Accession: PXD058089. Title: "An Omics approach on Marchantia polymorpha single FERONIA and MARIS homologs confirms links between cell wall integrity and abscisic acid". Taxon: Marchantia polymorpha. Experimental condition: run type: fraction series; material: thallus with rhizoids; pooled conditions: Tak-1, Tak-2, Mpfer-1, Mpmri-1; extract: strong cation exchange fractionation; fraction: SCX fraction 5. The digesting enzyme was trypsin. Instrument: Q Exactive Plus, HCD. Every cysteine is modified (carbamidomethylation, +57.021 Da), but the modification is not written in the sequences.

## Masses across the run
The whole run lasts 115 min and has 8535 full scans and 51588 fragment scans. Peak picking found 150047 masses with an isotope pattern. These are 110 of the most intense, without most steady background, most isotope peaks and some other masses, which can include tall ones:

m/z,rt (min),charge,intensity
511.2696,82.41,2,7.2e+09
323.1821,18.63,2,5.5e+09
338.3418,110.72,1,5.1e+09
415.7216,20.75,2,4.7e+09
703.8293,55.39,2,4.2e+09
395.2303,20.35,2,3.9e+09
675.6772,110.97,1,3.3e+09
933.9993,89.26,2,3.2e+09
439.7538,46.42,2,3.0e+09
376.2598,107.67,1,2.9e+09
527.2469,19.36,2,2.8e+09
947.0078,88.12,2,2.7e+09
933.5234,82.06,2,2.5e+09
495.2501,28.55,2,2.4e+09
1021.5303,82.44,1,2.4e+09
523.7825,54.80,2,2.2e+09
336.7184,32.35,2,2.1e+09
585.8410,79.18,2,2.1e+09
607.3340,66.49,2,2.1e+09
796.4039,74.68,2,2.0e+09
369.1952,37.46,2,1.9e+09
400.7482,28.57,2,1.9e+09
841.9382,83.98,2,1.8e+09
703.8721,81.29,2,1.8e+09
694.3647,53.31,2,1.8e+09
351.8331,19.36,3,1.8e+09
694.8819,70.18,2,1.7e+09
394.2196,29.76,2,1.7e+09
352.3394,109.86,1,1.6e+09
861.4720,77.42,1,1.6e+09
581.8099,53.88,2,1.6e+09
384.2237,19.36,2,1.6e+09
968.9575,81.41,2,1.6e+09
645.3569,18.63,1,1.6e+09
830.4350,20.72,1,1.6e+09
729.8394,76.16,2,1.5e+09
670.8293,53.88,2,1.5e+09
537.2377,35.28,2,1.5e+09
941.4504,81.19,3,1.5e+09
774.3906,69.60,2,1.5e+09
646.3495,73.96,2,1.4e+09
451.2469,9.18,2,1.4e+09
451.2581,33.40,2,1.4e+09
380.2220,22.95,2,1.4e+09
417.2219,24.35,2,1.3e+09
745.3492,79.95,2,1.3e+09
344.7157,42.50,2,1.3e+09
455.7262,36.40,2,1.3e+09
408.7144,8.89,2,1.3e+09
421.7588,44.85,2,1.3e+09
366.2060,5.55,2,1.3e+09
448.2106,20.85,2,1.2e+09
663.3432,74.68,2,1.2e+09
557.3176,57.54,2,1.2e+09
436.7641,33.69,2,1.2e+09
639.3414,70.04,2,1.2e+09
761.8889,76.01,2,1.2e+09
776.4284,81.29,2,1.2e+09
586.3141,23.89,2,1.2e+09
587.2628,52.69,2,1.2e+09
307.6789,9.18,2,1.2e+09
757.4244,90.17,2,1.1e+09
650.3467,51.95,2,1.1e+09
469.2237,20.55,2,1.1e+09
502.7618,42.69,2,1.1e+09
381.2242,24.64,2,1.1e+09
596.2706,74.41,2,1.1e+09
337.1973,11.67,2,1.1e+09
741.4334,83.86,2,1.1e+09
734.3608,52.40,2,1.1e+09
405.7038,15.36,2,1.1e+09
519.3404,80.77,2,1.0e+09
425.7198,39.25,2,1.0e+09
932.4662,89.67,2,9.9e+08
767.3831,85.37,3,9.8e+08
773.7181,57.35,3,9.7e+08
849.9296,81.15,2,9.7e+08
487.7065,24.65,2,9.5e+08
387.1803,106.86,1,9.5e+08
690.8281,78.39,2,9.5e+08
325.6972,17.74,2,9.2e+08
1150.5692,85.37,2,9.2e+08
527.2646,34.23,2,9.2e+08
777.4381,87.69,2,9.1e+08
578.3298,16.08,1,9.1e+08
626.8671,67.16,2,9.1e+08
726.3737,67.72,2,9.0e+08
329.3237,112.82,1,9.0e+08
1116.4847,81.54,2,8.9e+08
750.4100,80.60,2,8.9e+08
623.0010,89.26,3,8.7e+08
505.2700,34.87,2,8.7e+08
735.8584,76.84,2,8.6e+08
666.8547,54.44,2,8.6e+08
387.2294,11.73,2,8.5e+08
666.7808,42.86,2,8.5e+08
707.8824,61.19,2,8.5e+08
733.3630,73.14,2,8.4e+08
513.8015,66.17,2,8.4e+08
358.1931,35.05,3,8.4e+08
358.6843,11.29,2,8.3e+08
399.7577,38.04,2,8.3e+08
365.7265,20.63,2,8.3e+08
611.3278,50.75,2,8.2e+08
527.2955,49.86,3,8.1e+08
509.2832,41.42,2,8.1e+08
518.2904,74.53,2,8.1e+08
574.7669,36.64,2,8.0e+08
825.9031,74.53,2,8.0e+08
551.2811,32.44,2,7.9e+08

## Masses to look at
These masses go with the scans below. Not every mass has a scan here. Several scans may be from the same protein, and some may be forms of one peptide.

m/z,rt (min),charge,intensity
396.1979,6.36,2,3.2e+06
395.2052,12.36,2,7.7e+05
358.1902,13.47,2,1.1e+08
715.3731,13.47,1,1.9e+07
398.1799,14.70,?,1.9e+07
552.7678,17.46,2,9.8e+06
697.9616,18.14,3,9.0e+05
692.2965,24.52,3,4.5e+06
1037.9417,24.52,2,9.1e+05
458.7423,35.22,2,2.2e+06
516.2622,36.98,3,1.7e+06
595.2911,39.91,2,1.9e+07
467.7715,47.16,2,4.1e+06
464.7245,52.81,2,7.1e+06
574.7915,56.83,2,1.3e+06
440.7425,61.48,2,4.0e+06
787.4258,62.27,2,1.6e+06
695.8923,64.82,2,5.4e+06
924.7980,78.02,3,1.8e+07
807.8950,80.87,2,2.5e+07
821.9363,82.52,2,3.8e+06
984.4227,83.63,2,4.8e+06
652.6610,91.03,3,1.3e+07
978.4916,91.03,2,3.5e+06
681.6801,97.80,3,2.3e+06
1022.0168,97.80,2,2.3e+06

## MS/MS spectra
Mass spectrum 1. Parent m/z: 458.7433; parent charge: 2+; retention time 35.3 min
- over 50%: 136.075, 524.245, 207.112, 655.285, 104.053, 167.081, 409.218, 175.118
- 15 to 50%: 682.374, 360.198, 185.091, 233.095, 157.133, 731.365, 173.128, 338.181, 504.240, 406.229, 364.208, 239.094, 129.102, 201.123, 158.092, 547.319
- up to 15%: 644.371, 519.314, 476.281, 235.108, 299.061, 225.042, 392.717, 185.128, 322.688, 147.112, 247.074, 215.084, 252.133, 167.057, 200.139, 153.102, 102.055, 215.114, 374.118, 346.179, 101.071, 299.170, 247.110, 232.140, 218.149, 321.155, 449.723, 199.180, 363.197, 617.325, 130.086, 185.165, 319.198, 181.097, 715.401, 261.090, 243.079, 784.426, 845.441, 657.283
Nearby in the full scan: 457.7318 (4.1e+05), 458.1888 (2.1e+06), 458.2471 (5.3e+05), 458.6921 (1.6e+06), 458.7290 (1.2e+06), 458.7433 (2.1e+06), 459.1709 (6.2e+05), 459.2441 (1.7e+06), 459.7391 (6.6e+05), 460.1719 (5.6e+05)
Potential peptides:
  AYYLSTAK, very strong
From: S1 motif domain-containing protein (AXG93_4685s1050, A0A176WMU3)
Peaks accounted for:
y1: 147.112
y2: 218.149
y3: 319.198
y4: 406.229
y5: 519.314
y6: 682.374
y7: 845.441
b2: 235.108
y1-H2O: 129.102
y1-NH3: 130.086
y2-H2O: 200.139
y2-NH3: 201.123
a2: 207.112
imm. Y: 136.075

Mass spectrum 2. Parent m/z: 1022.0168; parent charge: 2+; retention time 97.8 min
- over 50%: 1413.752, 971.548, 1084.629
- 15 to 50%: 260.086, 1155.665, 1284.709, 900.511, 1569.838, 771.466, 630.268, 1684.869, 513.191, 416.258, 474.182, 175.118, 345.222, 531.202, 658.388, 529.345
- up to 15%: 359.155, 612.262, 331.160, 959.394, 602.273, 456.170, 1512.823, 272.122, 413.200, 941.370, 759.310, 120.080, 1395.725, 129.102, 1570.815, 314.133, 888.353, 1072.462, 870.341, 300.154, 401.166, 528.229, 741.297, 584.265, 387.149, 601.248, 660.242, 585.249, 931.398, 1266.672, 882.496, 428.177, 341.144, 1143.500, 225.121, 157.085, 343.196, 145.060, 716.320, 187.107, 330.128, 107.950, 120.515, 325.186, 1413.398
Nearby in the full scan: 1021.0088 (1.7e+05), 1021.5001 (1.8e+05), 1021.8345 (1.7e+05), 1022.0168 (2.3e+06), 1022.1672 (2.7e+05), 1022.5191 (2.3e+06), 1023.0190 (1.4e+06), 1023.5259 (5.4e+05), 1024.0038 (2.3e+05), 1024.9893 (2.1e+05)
Potential peptides:
  SGDVDGVEEALAELEIAGIR, very strong
From: SAP domain-containing protein (AXG93_4324s1300, A0A176W175)
Peaks accounted for:
y1: 175.118
y3: 345.222
y4: 416.258
y5: 529.345
y6: 658.388
y7: 771.466
y8: 900.511
y9: 971.548
y10: 1084.629
y11: 1155.665
y12: 1284.709
y13: 1413.752
y14: 1512.823
y15: 1569.838
y16: 1684.869
b2: 145.060
b3: 260.086
b4: 359.155
b5: 474.182
b6: 531.202
b7: 630.268
b8: 759.310
b9: 888.353
b10: 959.394
b11: 1072.462
b12: 1143.500
y8-H2O: 882.496
y13-H2O: 1395.725
b4-H2O: 341.144
b5-H2O: 456.170
b6-H2O: 513.191
b7-H2O: 612.262
b8-H2O: 741.297
b9-H2O: 870.341
b10-H2O: 941.370
a4: 331.160
a7: 602.273
a10: 931.398
internal GDV: 272.122
internal DVD: 330.128
internal GDVD: 387.149
internal DGVE: 401.166

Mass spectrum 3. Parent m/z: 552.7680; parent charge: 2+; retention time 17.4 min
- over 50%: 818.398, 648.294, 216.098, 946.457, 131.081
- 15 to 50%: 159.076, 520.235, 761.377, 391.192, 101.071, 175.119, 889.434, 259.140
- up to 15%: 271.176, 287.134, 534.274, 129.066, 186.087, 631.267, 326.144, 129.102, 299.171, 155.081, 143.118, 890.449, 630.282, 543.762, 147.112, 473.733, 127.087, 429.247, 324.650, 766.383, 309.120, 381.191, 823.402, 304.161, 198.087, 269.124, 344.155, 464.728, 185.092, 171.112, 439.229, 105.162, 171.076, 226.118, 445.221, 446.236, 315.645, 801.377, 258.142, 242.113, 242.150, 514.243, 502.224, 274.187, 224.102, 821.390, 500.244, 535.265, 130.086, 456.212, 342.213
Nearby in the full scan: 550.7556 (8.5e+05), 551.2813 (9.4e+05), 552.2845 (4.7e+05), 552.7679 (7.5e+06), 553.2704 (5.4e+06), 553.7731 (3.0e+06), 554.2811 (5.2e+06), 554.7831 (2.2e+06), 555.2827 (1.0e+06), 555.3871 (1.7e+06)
Potential peptides:
  SAGAGLQESER, very strong
From: LAA1-like C-terminal TPR repeats domain-containing protein (Mp_4g20870, A0AAF6BC48)
Peaks accounted for:
y1: 175.119
y2: 304.161
y3: 391.192
y4: 520.235
y5: 648.294
y5++: 324.650
y6: 761.377
y6++: 381.191
y7: 818.398
y8: 889.434
y8++: 445.221
y9: 946.457
y9++: 473.733
b2: 159.076
b3: 216.098
b4: 287.134
b5: 344.155
b9: 801.377
y4-H2O: 502.224
y5-H2O: 630.282
y5-NH3: 631.267
y5-H2O++: 315.645
y9-H2O++: 464.728
y10-H2O++: 500.244
b3-H2O: 198.087
b4-H2O: 269.124
b5-H2O: 326.144
b6-H2O: 439.229
a2: 131.081
a4: 259.140
precursor-H2O++: 543.762
internal AG: 129.066
internal GL-CO: 143.118
internal GL: 171.112
internal GAG: 186.087
internal LQ: 242.150
internal GLQ: 299.171
imm. Q: 101.071

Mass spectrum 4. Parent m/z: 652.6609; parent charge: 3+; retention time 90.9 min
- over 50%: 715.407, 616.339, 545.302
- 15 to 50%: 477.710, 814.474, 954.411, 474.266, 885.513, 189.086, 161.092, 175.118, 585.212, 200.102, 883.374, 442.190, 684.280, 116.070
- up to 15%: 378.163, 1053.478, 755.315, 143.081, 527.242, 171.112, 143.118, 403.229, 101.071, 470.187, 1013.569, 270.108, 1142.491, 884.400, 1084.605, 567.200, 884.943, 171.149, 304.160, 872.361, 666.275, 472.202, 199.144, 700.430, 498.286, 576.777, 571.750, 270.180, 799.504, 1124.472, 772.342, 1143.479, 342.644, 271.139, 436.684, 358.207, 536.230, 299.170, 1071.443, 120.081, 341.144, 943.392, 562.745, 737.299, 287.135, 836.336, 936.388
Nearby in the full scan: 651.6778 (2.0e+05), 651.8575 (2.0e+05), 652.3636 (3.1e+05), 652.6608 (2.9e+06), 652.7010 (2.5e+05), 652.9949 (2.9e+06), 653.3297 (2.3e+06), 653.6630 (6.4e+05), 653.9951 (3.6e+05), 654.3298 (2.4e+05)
Potential peptides:
  STPGDAEDVAQAVVAAAVER, very strong
From: PPM-type phosphatase domain-containing protein (AXG93_3205s1010, A0A176WPC1)
Peaks accounted for:
y1: 175.118
y2: 304.160
y3: 403.229
y4: 474.266
y5: 545.302
y6: 616.339
y7: 715.407
y7++: 358.207
y8: 814.474
y9: 885.513
y10: 1013.569
y11: 1084.605
b2: 189.086
b9: 872.361
b10: 943.392
b12: 1142.491
y2-NH3: 287.135
y10-H2O++: 498.286
b12-H2O: 1124.472
a2: 161.092
internal AA: 143.081
internal VA-CO: 143.118
internal VA: 171.112
internal VV-CO: 171.149
internal VV: 199.144
internal AQ: 200.102
internal PGD: 270.108
internal AVV: 270.180
internal AQA: 271.139
internal VAQ: 299.170
internal PGDA: 341.144
internal PGDAE: 470.187
internal PGDAED: 585.212
imm. Q: 101.071

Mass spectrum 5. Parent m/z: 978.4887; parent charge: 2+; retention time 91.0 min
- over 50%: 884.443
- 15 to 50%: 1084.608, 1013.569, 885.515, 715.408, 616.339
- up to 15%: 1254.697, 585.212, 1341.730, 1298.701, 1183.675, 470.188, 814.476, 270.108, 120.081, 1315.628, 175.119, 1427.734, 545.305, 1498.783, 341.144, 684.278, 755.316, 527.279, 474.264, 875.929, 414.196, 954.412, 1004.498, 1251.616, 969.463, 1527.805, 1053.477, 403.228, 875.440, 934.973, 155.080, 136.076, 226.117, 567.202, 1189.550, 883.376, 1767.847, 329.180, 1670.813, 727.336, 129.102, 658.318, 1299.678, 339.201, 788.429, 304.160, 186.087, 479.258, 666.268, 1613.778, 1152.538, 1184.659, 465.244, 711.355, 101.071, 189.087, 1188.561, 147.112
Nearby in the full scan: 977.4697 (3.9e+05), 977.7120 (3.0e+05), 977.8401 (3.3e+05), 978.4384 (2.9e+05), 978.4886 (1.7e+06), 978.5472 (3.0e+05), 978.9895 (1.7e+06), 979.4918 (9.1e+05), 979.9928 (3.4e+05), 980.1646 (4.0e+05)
Same neutral mass as scan 4, at another charge and at about the same time. Shared peaks include scan 4's y4, y5, y6, y7, y8, y9, y10 and y11.
Potential peptides:
  STPGDAEDVAQAVVAAAVER, very strong
From: PPM-type phosphatase domain-containing protein (AXG93_3205s1010, A0A176WPC1)
Peaks accounted for:
y1: 175.119
y2: 304.160
y3: 403.228
y4: 474.264
y5: 545.305
y6: 616.339
y7: 715.408
y8: 814.476
y9: 885.515
y10: 1013.569
y11: 1084.608
y12: 1183.675
y13: 1298.701
y14: 1427.734
y15: 1498.783
y18++: 884.443
y19++: 934.973
b2: 189.087
y18-H2O++: 875.440
y18-NH3++: 875.929
internal PG: 155.080
internal PGD: 270.108
internal PGDA: 341.144
internal DVAQ: 414.196
internal PGDAE: 470.188
internal PGDAED: 585.212
imm. Q: 101.071

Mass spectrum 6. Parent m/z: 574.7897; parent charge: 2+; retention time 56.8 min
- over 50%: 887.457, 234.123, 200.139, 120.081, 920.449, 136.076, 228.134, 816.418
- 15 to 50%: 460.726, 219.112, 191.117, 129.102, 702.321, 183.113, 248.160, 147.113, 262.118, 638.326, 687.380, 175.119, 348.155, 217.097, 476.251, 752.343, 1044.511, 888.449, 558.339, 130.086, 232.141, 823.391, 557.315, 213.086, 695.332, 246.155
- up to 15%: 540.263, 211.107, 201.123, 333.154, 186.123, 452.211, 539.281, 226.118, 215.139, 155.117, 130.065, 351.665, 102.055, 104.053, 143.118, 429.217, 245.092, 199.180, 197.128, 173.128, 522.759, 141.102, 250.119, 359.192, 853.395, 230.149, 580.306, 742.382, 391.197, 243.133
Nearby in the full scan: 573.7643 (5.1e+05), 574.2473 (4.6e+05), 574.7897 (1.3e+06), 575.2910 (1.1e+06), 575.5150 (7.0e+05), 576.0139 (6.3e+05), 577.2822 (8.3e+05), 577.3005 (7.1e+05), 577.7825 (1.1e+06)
Potential peptides:
  NFAEENVLGR, very strong
From: non-specific serine/threonine protein kinase (AXG93_2528s1250, A0A176WNW1)
Peaks accounted for:
y1: 175.119
y2: 232.141
y5: 558.339
y6: 687.380
y7: 816.418
y8: 887.457
b2: 262.118
b3: 333.154
b2-NH3: 245.092
a2: 234.123
internal FAE: 348.155
imm. E: 102.055
imm. F: 120.081

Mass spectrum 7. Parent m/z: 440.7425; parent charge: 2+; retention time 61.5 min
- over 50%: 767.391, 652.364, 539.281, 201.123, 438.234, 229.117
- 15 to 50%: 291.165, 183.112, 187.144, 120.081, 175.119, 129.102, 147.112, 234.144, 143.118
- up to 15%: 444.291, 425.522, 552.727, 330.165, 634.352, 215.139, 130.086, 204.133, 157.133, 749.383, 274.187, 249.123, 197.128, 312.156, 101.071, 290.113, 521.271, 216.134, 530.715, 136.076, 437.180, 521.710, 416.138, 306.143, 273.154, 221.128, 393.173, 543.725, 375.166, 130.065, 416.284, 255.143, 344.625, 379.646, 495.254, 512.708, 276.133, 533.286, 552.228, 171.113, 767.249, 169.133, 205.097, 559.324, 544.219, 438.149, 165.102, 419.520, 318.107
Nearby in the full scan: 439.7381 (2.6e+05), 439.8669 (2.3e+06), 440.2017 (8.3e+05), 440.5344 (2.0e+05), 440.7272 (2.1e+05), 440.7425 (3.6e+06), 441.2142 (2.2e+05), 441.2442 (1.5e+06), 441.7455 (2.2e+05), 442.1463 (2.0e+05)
Potential peptides:
  LDITFGSK, very strong
From: SAP domain-containing protein (AXG93_4324s1300, A0A176W175)
Peaks accounted for:
y1: 147.112
y2: 234.144
y3: 291.165
y4: 438.234
y5: 539.281
y6: 652.364
y7: 767.391
b2: 229.117
y1-H2O: 129.102
y1-NH3: 130.086
y2-H2O: 216.134
y3-H2O: 273.154
y5-H2O: 521.271
y6-H2O: 634.352
y7-H2O: 749.383
a2: 201.123
internal IT-CO: 187.144
internal IT-H2O: 197.128
internal FG: 205.097
internal IT: 215.139
internal TF-CO: 221.128
internal TF: 249.123
internal TFG: 306.143
internal DIT-H2O: 312.156
internal DIT: 330.165
internal TFGS: 393.173
imm. F: 120.081

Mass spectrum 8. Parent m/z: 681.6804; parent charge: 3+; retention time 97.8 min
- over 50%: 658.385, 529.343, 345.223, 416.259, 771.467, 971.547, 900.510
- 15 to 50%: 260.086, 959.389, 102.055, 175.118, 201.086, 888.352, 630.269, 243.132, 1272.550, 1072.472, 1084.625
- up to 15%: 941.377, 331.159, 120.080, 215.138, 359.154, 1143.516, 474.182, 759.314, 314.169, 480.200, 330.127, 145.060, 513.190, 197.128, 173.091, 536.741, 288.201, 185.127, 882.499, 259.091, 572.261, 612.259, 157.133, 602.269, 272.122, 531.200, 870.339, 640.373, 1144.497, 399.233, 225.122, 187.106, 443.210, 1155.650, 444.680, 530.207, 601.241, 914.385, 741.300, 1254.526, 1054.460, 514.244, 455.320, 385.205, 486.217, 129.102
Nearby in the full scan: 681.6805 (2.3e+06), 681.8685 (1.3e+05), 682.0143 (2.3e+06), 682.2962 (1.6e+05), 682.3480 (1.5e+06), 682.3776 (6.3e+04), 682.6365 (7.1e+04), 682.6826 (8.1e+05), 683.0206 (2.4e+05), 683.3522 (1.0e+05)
Same neutral mass as scan 2, at another charge and at about the same time. Shared peaks include that scan's y3, y4, y5, y6, y7, y8, y9 and y10.
Potential peptides:
  SGDVDGVEEALAELEIAGIR, very strong
From: SAP domain-containing protein (AXG93_4324s1300, A0A176W175)
Peaks accounted for:
y1: 175.118
y2: 288.201
y3: 345.223
y4: 416.259
y5: 529.343
y6: 658.385
y7: 771.467
y8: 900.510
y9: 971.547
y10: 1084.625
b2: 145.060
b3: 260.086
b4: 359.154
b5: 474.182
b6: 531.200
b7: 630.269
b8: 759.314
b9: 888.352
b10: 959.389
b11: 1072.472
b12: 1143.516
b13: 1272.550
y4-NH3: 399.233
y6-H2O: 640.373
y8-H2O: 882.499
b6-H2O: 513.190
b7-H2O: 612.259
b8-H2O: 741.300
b9-H2O: 870.339
b10-H2O: 941.377
b11-H2O: 1054.460
a4: 331.159
internal AL-CO: 157.133
internal EA-CO: 173.091
internal AL: 185.127
internal EA: 201.086
internal EL-CO: 215.138
internal EL-H2O: 225.122
internal EL: 243.132
internal EE: 259.091
internal GDV: 272.122
internal EAL: 314.169
internal DVD: 330.127
internal EALA: 385.205
internal EEAL: 443.210
imm. E: 102.055

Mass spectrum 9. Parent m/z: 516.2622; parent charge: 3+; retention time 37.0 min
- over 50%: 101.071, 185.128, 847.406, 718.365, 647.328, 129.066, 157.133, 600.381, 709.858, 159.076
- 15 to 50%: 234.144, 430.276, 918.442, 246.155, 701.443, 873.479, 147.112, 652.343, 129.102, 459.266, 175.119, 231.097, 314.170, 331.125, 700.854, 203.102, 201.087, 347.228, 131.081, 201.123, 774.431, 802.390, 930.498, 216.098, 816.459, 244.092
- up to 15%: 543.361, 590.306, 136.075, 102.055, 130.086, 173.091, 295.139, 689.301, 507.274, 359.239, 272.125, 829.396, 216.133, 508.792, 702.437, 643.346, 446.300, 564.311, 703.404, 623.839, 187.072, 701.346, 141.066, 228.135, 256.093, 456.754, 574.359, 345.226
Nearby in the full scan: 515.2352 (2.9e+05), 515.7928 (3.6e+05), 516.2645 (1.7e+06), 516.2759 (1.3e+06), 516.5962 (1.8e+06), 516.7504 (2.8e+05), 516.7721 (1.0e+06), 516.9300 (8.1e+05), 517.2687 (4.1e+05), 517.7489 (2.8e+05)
Potential peptides:
  GADGTENKAEQVLSK, very strong
From: LAA1-like C-terminal TPR repeats domain-containing protein (Mp_4g20870, A0AAF6BC48)
Peaks accounted for:
y1: 147.112
y2: 234.144
y3: 347.228
y4: 446.300
y5: 574.359
y6: 703.404
y7: 774.431
y9++: 508.792
y11++: 623.839
y12++: 652.343
y13++: 709.858
b2: 129.066
b3: 244.092
y1-H2O: 129.102
y1-NH3: 130.086
y2-H2O: 216.133
y10-H2O++: 564.311
y12-H2O++: 643.346
y13-H2O++: 700.854
y13-NH3++: 701.346
a2: 101.071
a3: 216.098
imm. E: 102.055

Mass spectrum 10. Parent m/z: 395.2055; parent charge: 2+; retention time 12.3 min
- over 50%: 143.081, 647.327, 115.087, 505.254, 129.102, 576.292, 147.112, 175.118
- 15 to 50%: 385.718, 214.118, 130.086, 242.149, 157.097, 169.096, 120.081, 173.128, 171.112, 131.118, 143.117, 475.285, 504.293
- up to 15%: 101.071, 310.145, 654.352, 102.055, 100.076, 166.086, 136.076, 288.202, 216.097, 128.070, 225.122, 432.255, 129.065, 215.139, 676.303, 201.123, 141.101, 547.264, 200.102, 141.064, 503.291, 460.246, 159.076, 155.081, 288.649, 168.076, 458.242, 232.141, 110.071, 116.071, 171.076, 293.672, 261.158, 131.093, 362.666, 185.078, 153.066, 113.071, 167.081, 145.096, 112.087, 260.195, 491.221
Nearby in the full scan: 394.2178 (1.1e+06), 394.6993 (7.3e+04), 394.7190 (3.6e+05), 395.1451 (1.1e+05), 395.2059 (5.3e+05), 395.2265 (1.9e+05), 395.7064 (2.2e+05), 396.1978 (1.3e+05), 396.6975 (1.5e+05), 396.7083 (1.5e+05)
Potential peptides:
  AAAAGCLR, strong
From: LAA1-like C-terminal TPR repeats domain-containing protein (Mp_4g20870, A0AAF6BC48)
Peaks accounted for:
y1: 175.118
y2: 288.202
y4: 505.254
y5: 576.292
y5++: 288.649
y6: 647.327
b2: 143.081
b3: 214.118
a2: 115.087
internal AAG: 200.102
imm. R-NH3: 112.087

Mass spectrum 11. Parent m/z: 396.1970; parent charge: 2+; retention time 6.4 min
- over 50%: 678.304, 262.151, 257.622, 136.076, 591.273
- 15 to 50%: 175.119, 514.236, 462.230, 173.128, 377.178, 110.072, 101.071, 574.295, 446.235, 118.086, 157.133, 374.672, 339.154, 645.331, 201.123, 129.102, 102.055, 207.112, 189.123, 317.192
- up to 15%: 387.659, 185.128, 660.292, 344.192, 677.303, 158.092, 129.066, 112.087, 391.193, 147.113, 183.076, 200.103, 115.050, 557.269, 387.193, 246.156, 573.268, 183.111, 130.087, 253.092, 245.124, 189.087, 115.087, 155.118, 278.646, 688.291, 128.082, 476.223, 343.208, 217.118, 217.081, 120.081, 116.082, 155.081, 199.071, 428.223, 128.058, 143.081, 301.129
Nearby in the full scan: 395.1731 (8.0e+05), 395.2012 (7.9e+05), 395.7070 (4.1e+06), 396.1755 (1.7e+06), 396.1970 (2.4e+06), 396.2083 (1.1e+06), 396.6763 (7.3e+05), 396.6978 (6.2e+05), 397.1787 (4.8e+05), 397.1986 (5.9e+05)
Potential peptides:
  ISEAESR, weak
  LSEAESR, very weak
Leucine and isoleucine cannot be told apart here.
From: SAP domain-containing protein (AXG93_4324s1300, A0A176W175)
Fragments explained for the first candidate:
y1: 175.119
y2: 262.151
y3: 391.193
y4: 462.230
y5: 591.273
y6: 678.304
b2: 201.123
y1-NH3: 158.092
y2-NH3: 245.124
y5-H2O: 573.268
y6-H2O: 660.292
b2-H2O: 183.111
a2: 173.128
precursor-H2O++: 387.193
imm. E: 102.055
imm. R-NH3: 112.087

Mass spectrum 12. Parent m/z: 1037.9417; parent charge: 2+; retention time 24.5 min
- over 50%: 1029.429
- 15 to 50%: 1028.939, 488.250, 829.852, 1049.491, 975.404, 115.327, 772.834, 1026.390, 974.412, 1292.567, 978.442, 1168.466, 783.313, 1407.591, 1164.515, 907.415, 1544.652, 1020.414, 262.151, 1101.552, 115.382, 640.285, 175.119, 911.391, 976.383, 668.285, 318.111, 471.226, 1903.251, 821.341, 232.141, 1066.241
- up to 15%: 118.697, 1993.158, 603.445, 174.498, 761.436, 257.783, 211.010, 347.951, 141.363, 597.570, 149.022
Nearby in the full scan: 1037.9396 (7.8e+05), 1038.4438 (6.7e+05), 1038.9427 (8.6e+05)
Potential peptides:
  MGEVNHDQDAAGSSSTPESR, very strong
From: LAA1-like C-terminal TPR repeats domain-containing protein (Mp_4g20870, A0AAF6BC48)
Peaks accounted for:
y1: 175.119
y2: 262.151
y4: 488.250
y9: 907.415
y10: 978.442
y11: 1049.491
y12: 1164.515
y13: 1292.567
y14: 1407.591
y15: 1544.652
y15++: 772.834
y16++: 829.852
b3: 318.111
b6: 668.285
b7: 783.313
b9: 1026.390
b11: 1168.466
y4-NH3: 471.226
y16-NH3++: 821.341
a6: 640.285
precursor-H2O++: 1028.939
precursor-NH3++: 1029.429

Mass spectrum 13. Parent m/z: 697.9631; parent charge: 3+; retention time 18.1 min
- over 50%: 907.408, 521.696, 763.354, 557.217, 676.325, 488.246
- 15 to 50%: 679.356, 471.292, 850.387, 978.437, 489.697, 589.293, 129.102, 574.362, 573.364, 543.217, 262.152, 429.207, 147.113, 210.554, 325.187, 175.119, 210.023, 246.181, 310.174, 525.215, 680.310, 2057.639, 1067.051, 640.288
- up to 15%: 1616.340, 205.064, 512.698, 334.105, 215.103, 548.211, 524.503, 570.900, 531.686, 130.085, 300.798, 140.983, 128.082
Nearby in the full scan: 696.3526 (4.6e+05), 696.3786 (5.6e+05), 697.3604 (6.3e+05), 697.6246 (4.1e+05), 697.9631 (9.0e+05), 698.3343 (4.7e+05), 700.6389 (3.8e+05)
Potential peptides:
  M[Oxidation]GEVNHDQDAAGSSSTPESR with an M+1 precursor, very strong
From: LAA1-like C-terminal TPR repeats domain-containing protein (Mp_4g20870, A0AAF6BC48)
Peaks accounted for:
y1: 175.119
y2: 262.152
y4: 488.246
y5: 589.293
y6: 676.325
y7: 763.354
y8: 850.387
y9: 907.408
y10: 978.437
b2: 205.064
b3: 334.105
b9++: 521.696
b10++: 557.217
b9-H2O++: 512.698
b10-H2O++: 548.211

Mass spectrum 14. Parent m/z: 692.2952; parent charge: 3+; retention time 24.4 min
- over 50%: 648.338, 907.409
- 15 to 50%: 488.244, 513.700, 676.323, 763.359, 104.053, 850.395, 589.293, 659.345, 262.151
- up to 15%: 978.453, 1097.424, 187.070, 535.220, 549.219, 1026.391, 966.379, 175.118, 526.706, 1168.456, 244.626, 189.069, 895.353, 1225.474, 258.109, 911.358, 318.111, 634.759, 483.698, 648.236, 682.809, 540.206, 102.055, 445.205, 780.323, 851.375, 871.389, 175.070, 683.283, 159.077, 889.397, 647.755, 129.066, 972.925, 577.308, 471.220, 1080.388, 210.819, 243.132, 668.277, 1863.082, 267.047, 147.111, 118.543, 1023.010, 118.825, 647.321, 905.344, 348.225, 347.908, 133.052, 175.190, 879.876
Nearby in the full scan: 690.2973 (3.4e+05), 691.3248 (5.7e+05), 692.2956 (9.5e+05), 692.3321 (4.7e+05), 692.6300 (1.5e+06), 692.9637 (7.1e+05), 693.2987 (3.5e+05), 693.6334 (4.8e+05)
The same neutral mass as scan 12, in a different charge state and at about the same time. Recurring here: scan 12's b6, b9, b11, y1, y2, y4, y9 and y10.
Potential peptides:
  MGEVNHDQDAAGSSSTPESR, very strong
From: LAA1-like C-terminal TPR repeats domain-containing protein (Mp_4g20870, A0AAF6BC48)
Peaks accounted for:
y1: 175.118
y2: 262.151
y4: 488.244
y4++: 244.626
y5: 589.293
y6: 676.323
y7: 763.359
y8: 850.395
y9: 907.409
y10: 978.453
b2: 189.069
b3: 318.111
b6: 668.277
b8: 911.358
b9: 1026.391
b9++: 513.700
b10: 1097.424
b10++: 549.219
b11: 1168.456
b12: 1225.474
y4-NH3: 471.220
y9-H2O: 889.397
y9-H2O++: 445.205
b10-H2O++: 540.206
b13-H2O++: 647.755
internal AG: 129.066
internal GE-CO: 159.077
internal SS: 175.070
internal GE: 187.070
internal DAA: 258.109
imm. E: 102.055
imm. M: 104.053

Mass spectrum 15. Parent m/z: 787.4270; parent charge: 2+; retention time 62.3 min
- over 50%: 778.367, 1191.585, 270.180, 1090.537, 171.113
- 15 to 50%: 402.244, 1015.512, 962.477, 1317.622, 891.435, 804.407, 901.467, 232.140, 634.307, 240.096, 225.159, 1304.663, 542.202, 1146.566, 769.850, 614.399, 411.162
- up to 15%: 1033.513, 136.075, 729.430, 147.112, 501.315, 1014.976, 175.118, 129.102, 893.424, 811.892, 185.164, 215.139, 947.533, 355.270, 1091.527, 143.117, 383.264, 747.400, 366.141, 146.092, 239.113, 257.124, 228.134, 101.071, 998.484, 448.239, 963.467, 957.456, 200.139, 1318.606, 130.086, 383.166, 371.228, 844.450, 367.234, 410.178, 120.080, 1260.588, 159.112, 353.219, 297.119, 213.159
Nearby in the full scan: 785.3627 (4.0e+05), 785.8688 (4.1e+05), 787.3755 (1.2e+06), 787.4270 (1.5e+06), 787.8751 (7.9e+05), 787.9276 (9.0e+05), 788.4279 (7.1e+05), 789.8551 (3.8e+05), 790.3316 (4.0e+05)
Potential peptides:
  VAVITGAASGIGEETAK, very strong
From: Uncharacterized protein (Mp_3g24690, A0AAF6B4F5)
Peaks accounted for:
y1: 147.112
y4: 448.239
y6: 634.307
y8: 804.407
y9: 891.435
y10: 962.477
y11: 1033.513
y12: 1090.537
y13: 1191.585
y14: 1304.663
b2: 171.113
b3: 270.180
b4: 383.264
y1-H2O: 129.102
y1-NH3: 130.086
y2-H2O: 200.139
y11-H2O: 1015.512
a2: 143.117
a4: 355.270
internal VI-CO: 185.164
internal VI: 213.159
internal IT: 215.139
internal GIG: 228.134
internal VITG: 371.228
Looks chimeric with: QQGNMNGDDLVGLGR [z=2] - y1 175.118, y2 232.140, b2 257.124, y4 402.244, y5 501.315, y6 614.399, y8 844.450, y9 901.467, y13 1317.622

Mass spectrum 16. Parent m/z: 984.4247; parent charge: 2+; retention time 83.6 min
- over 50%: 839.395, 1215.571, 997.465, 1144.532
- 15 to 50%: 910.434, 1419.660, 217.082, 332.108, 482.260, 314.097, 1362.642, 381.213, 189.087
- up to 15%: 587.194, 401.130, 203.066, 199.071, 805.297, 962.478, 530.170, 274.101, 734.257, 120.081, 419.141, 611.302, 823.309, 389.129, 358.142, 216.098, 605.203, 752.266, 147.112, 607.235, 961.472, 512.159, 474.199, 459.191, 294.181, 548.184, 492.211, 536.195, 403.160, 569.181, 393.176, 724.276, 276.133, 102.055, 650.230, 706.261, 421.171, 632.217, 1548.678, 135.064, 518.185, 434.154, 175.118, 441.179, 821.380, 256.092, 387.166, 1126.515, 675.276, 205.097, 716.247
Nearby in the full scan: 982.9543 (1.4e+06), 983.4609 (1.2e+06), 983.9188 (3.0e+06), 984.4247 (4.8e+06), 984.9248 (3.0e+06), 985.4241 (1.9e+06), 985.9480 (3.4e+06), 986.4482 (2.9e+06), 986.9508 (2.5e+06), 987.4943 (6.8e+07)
Potential peptides:
  SEDSEGFAFSAPMETSFK with an M+1 precursor, very strong
From: SAP domain-containing protein (AXG93_4324s1300, A0A176W175)
Peaks accounted for:
y1: 147.112
y2: 294.181
y3: 381.213
y4: 482.260
y5: 611.302
y7: 839.395
y8: 910.434
y9: 997.465
y10: 1144.532
y11: 1215.571
y12: 1362.642
y13: 1419.660
b2: 217.082
b3: 332.108
b4: 419.141
b5: 548.184
b6: 605.203
b7: 752.266
b8: 823.309
y7-H2O: 821.380
y10-H2O: 1126.515
b2-H2O: 199.071
b3-H2O: 314.097
b4-H2O: 401.130
b5-H2O: 530.170
b6-H2O: 587.194
b7-H2O: 734.257
b8-H2O: 805.297
a2: 189.087
a7: 724.276
internal DS: 203.066
internal GF: 205.097
internal SEG-H2O: 256.092
internal SEG: 274.101
internal GFA: 276.133
internal PME: 358.142
internal DSEG: 389.129
internal SEGF: 421.171
internal PMET: 459.191
imm. E: 102.055
imm. F: 120.081

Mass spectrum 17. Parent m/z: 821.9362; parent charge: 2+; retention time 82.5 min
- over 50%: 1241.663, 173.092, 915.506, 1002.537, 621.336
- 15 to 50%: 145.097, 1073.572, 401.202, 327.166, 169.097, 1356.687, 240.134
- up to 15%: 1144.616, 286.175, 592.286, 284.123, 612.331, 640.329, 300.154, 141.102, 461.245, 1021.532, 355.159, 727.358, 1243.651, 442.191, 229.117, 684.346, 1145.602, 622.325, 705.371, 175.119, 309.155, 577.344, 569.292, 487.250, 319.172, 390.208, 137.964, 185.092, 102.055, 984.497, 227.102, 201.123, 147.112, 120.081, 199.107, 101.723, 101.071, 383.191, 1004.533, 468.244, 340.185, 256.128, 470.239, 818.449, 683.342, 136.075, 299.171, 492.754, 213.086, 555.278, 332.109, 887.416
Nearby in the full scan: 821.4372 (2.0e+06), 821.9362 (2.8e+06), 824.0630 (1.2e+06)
Potential peptides:
  TALDPAASPLLMAAGSR with an M+1 precursor, very strong
From: LAA1-like C-terminal TPR repeats domain-containing protein (Mp_4g20870, A0AAF6BC48)
Peaks accounted for:
y1: 175.119
y3: 319.172
y4: 390.208
y5: 461.245
y6: 592.286
y7: 705.371
y8: 818.449
y9: 915.506
y10: 1002.537
y11: 1073.572
y12: 1144.616
y13: 1241.663
y13++: 621.336
y14: 1356.687
b2: 173.092
b3: 286.175
b4: 401.202
b6: 569.292
b7: 640.329
b8: 727.358
y13-H2O++: 612.331
b4-H2O: 383.191
a2: 145.097
internal PA-CO: 141.102
internal PA: 169.097
internal SP: 185.092
internal LD-CO: 201.123
internal DP: 213.086
internal LD: 229.117
internal PAA: 240.134
internal ASP: 256.128
internal DPA: 284.123
internal ALD: 300.154
internal PAAS: 327.166
internal DPAA: 355.159

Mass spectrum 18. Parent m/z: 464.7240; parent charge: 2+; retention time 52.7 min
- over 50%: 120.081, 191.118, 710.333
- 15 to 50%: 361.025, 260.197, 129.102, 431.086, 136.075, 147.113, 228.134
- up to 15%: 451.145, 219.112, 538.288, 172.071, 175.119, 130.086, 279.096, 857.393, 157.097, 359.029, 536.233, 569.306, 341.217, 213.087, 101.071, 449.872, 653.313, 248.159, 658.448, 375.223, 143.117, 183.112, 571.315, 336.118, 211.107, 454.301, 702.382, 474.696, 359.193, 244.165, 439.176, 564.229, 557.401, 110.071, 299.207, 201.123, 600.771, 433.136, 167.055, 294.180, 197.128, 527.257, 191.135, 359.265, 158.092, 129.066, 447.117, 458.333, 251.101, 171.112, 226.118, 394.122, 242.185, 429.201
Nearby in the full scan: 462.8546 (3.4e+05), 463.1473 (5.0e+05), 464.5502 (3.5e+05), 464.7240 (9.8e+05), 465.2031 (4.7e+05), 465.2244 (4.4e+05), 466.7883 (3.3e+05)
Potential peptides:
  AFGDYDLK, very strong
From: PPM-type phosphatase domain-containing protein (AXG93_3205s1010, A0A176WPC1)
Peaks accounted for:
y1: 147.113
y2: 260.197
y3: 375.223
y4: 538.288
y5: 653.313
y6: 710.333
y7++: 429.201
b2: 219.112
y1-H2O: 129.102
y1-NH3: 130.086
y2-H2O: 242.185
a2: 191.118
internal DY-CO: 251.101
internal DY: 279.096
internal GDY: 336.118
internal DYD: 394.122
internal GDYD: 451.145
imm. F: 120.081
imm. Y: 136.075

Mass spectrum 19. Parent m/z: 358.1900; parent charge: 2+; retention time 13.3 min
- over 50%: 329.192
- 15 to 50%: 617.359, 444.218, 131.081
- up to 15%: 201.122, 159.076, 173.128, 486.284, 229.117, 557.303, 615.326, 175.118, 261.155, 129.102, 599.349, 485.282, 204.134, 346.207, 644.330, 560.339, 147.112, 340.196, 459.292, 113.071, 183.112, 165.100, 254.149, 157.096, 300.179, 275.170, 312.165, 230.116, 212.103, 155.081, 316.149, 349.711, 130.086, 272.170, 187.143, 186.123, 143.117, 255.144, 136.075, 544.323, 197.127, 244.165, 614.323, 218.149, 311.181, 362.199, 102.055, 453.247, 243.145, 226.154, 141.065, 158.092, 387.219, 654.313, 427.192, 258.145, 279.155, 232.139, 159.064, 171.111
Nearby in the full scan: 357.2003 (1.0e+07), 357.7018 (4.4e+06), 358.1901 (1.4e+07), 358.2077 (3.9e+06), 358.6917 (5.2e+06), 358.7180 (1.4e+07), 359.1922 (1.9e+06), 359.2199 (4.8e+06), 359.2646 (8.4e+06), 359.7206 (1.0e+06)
Potential peptides:
  ASIDPGR, very strong
From: L-dopachrome isomerase (AXG93_4620s1640, A0A176VX06)
Peaks accounted for:
y1: 175.118
y2: 232.139
y3: 329.192
y4: 444.218
y5: 557.303
y5++: 279.155
y6: 644.330
b2: 159.076
y1-NH3: 158.092
y3-H2O: 311.181
y3-NH3: 312.165
y4-NH3: 427.192
b2-H2O: 141.065
b3-H2O: 254.149
a2: 131.081
a3: 244.165
internal PG: 155.081
internal SI-CO: 173.128
internal SI-H2O: 183.112
internal SI: 201.122
internal ID: 229.117
internal SID: 316.149
Looks chimeric with: VGTLAGAK [z=2] - y1 147.112, b2 157.096, y2 218.149, b3 258.145, y3 275.170, y4 346.207, y5 459.292, y6 560.339, y7 617.359

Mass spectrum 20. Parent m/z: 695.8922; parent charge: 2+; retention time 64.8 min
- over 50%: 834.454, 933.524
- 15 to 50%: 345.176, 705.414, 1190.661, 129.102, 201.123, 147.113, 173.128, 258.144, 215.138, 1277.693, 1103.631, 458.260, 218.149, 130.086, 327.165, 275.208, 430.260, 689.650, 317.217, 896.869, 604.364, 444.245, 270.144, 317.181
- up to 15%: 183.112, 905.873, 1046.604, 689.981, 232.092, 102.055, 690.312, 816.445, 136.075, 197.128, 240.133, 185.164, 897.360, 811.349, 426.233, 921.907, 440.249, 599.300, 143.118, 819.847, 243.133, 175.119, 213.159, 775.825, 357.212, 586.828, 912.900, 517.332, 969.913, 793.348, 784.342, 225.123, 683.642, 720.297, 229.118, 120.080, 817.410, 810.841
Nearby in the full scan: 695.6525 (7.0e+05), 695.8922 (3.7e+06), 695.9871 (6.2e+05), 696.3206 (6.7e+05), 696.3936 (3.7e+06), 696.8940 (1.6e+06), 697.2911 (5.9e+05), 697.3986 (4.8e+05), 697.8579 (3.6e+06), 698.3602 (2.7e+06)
Potential peptides:
  ISSGLVETSSIVAK, very strong
From: LAA1-like C-terminal TPR repeats domain-containing protein (Mp_4g20870, A0AAF6BC48)
Peaks accounted for:
y1: 147.113
y2: 218.149
y3: 317.217
y5: 517.332
y6: 604.364
y7: 705.414
y8: 834.454
y9: 933.524
y10: 1046.604
y11: 1103.631
y12: 1190.661
y13: 1277.693
b2: 201.123
b4: 345.176
b5: 458.260
y1-H2O: 129.102
y1-NH3: 130.086
y8-H2O: 816.445
y12-H2O++: 586.828
b2-H2O: 183.112
b3-H2O: 270.144
b4-H2O: 327.165
b5-H2O: 440.249
a2: 173.128
a4: 317.181
internal LV-CO: 185.164
internal LV: 213.159
internal VE: 229.118
internal SSG: 232.092
internal SGL-H2O: 240.133
internal SGL: 258.144
internal SGLV: 357.212
imm. E: 102.055

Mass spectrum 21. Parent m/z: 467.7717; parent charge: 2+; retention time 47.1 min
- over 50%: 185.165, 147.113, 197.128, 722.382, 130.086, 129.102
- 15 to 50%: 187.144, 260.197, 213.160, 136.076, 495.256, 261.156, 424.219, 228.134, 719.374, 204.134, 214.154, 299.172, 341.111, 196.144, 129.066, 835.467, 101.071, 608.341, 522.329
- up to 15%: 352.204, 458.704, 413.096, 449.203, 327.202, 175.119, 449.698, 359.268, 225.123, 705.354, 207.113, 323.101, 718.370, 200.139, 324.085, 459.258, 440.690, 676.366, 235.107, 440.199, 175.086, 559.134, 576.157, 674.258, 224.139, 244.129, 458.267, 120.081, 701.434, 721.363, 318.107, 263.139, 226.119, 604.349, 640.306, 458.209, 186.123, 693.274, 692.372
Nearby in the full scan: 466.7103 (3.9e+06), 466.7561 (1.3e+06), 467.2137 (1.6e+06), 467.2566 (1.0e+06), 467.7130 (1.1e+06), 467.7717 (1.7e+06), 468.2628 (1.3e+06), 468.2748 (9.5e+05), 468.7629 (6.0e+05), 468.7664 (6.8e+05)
Potential peptides:
  VLNLAYNK, very strong
From: non-specific serine/threonine protein kinase (AXG93_2528s1250, A0A176WNW1)
Peaks accounted for:
y1: 147.113
y2: 261.156
y3: 424.219
y4: 495.256
y5: 608.341
y6: 722.382
y7: 835.467
b2: 213.160
b3: 327.202
y1-H2O: 129.102
y1-NH3: 130.086
y2-NH3: 244.129
y6-NH3: 705.354
a2: 185.165
precursor-NH3++: 459.258
internal LN-CO: 200.139
internal AY-CO: 207.113
internal LN: 228.134
internal AY: 235.107
internal NLA: 299.172
imm. Y: 136.076

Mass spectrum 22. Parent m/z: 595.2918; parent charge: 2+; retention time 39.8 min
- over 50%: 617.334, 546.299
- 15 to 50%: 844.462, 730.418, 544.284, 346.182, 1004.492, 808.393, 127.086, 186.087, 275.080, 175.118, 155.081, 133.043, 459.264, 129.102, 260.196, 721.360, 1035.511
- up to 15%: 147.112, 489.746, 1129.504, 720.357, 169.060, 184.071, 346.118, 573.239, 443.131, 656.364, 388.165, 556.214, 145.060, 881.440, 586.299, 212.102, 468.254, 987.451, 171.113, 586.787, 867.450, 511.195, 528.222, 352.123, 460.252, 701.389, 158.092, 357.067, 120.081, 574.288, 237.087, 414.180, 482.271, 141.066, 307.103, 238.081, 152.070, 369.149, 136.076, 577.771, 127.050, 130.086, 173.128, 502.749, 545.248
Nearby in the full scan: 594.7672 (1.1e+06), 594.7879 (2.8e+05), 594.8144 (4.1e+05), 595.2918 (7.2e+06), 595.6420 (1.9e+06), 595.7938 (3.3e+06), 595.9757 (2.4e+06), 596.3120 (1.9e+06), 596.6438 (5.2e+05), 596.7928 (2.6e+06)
Potential peptides:
  ANCNLASLGNR, very strong
From: RRM domain-containing protein (MARPO_0216s0007, A0A2R6VZZ0)
Peaks accounted for:
y1: 175.118
y3: 346.182
y4: 459.264
y5: 546.299
y6: 617.334
y7: 730.418
y8: 844.462
y9: 1004.492
y9++: 502.749
b2: 186.087
b3: 346.118
b5: 573.239
b2-NH3: 169.060
b4-NH3: 443.131
b5-NH3: 556.214
a2: 158.092
a5: 545.248
internal LG: 171.113
internal NC: 275.080
internal CNL: 388.165
imm. C(cam): 133.043

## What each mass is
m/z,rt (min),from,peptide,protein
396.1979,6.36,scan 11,ISEAESR (I or L uncertain),SAP domain-containing protein (A0A176W175)
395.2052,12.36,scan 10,AAAAGCLR,LAA1-like C-terminal TPR repeats domain-containing protein (A0AAF6BC48)
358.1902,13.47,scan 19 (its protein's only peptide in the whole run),ASIDPGR,L-dopachrome isomerase (A0A176VX06) (rests on one peptide)
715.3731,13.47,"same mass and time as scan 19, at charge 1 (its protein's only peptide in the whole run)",ASIDPGR,L-dopachrome isomerase (A0A176VX06) (rests on one peptide)
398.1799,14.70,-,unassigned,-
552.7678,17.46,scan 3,SAGAGLQESER,LAA1-like C-terminal TPR repeats domain-containing protein (A0AAF6BC48)
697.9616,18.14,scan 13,M[Oxidation]GEVNHDQDAAGSSSTPESR with an M+1 precursor,LAA1-like C-terminal TPR repeats domain-containing protein (A0AAF6BC48)
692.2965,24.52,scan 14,MGEVNHDQDAAGSSSTPESR,LAA1-like C-terminal TPR repeats domain-containing protein (A0AAF6BC48)
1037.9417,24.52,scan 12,MGEVNHDQDAAGSSSTPESR,LAA1-like C-terminal TPR repeats domain-containing protein (A0AAF6BC48)
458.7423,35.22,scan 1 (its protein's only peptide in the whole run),AYYLSTAK,S1 motif domain-containing protein (A0A176WMU3) (rests on one peptide)
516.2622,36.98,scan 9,GADGTENKAEQVLSK,LAA1-like C-terminal TPR repeats domain-containing protein (A0AAF6BC48)
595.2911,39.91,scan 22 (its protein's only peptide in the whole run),ANCNLASLGNR,RRM domain-containing protein (A0A2R6VZZ0) (rests on one peptide)
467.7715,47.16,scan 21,VLNLAYNK,non-specific serine/threonine protein kinase (A0A176WNW1)
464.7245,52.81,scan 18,AFGDYDLK,PPM-type phosphatase domain-containing protein (A0A176WPC1)
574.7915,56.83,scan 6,NFAEENVLGR,non-specific serine/threonine protein kinase (A0A176WNW1)
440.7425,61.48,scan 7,LDITFGSK,SAP domain-containing protein (A0A176W175)
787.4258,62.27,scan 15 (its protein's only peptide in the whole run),VAVITGAASGIGEETAK,Uncharacterized protein (A0AAF6B4F5) (rests on one peptide)
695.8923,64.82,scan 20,ISSGLVETSSIVAK,LAA1-like C-terminal TPR repeats domain-containing protein (A0AAF6BC48)
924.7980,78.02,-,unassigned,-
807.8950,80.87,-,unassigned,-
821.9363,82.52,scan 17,TALDPAASPLLMAAGSR with an M+1 precursor,LAA1-like C-terminal TPR repeats domain-containing protein (A0AAF6BC48)
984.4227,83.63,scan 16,SEDSEGFAFSAPMETSFK with an M+1 precursor,SAP domain-containing protein (A0A176W175)
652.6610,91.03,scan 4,STPGDAEDVAQAVVAAAVER,PPM-type phosphatase domain-containing protein (A0A176WPC1)
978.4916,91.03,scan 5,STPGDAEDVAQAVVAAAVER,PPM-type phosphatase domain-containing protein (A0A176WPC1)
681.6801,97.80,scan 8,SGDVDGVEEALAELEIAGIR,SAP domain-containing protein (A0A176W175)
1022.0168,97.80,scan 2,SGDVDGVEEALAELEIAGIR,SAP domain-containing protein (A0A176W175)

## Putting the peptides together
- Scans 2, 7, 8, 11 and 16: 4 peptides of SAP domain-containing protein (AXG93_4324s1300, A0A176W175). These scans cover residues 83-89, 278-297, 650-667 and 1003-1010 of its 1168 residues.
- Scans 3, 9, 10, 12, 13, 14, 17 and 20: 6 peptides of LAA1-like C-terminal TPR repeats domain-containing protein (Mp_4g20870, A0AAF6BC48). These scans cover residues 138-151, 205-212, 1130-1140, 1293-1309, 1736-1750 and 2122-2141 of its 2295 residues.
- Scans 4, 5 and 18: 2 peptides of PPM-type phosphatase domain-containing protein (AXG93_3205s1010, A0A176WPC1). These scans cover residues 198-205 and 248-267 of its 319 residues.
- Scans 6 and 21: 2 peptides of non-specific serine/threonine protein kinase (AXG93_2528s1250, A0A176WNW1). These scans cover residues 395-402 and 821-830 of its 1165 residues.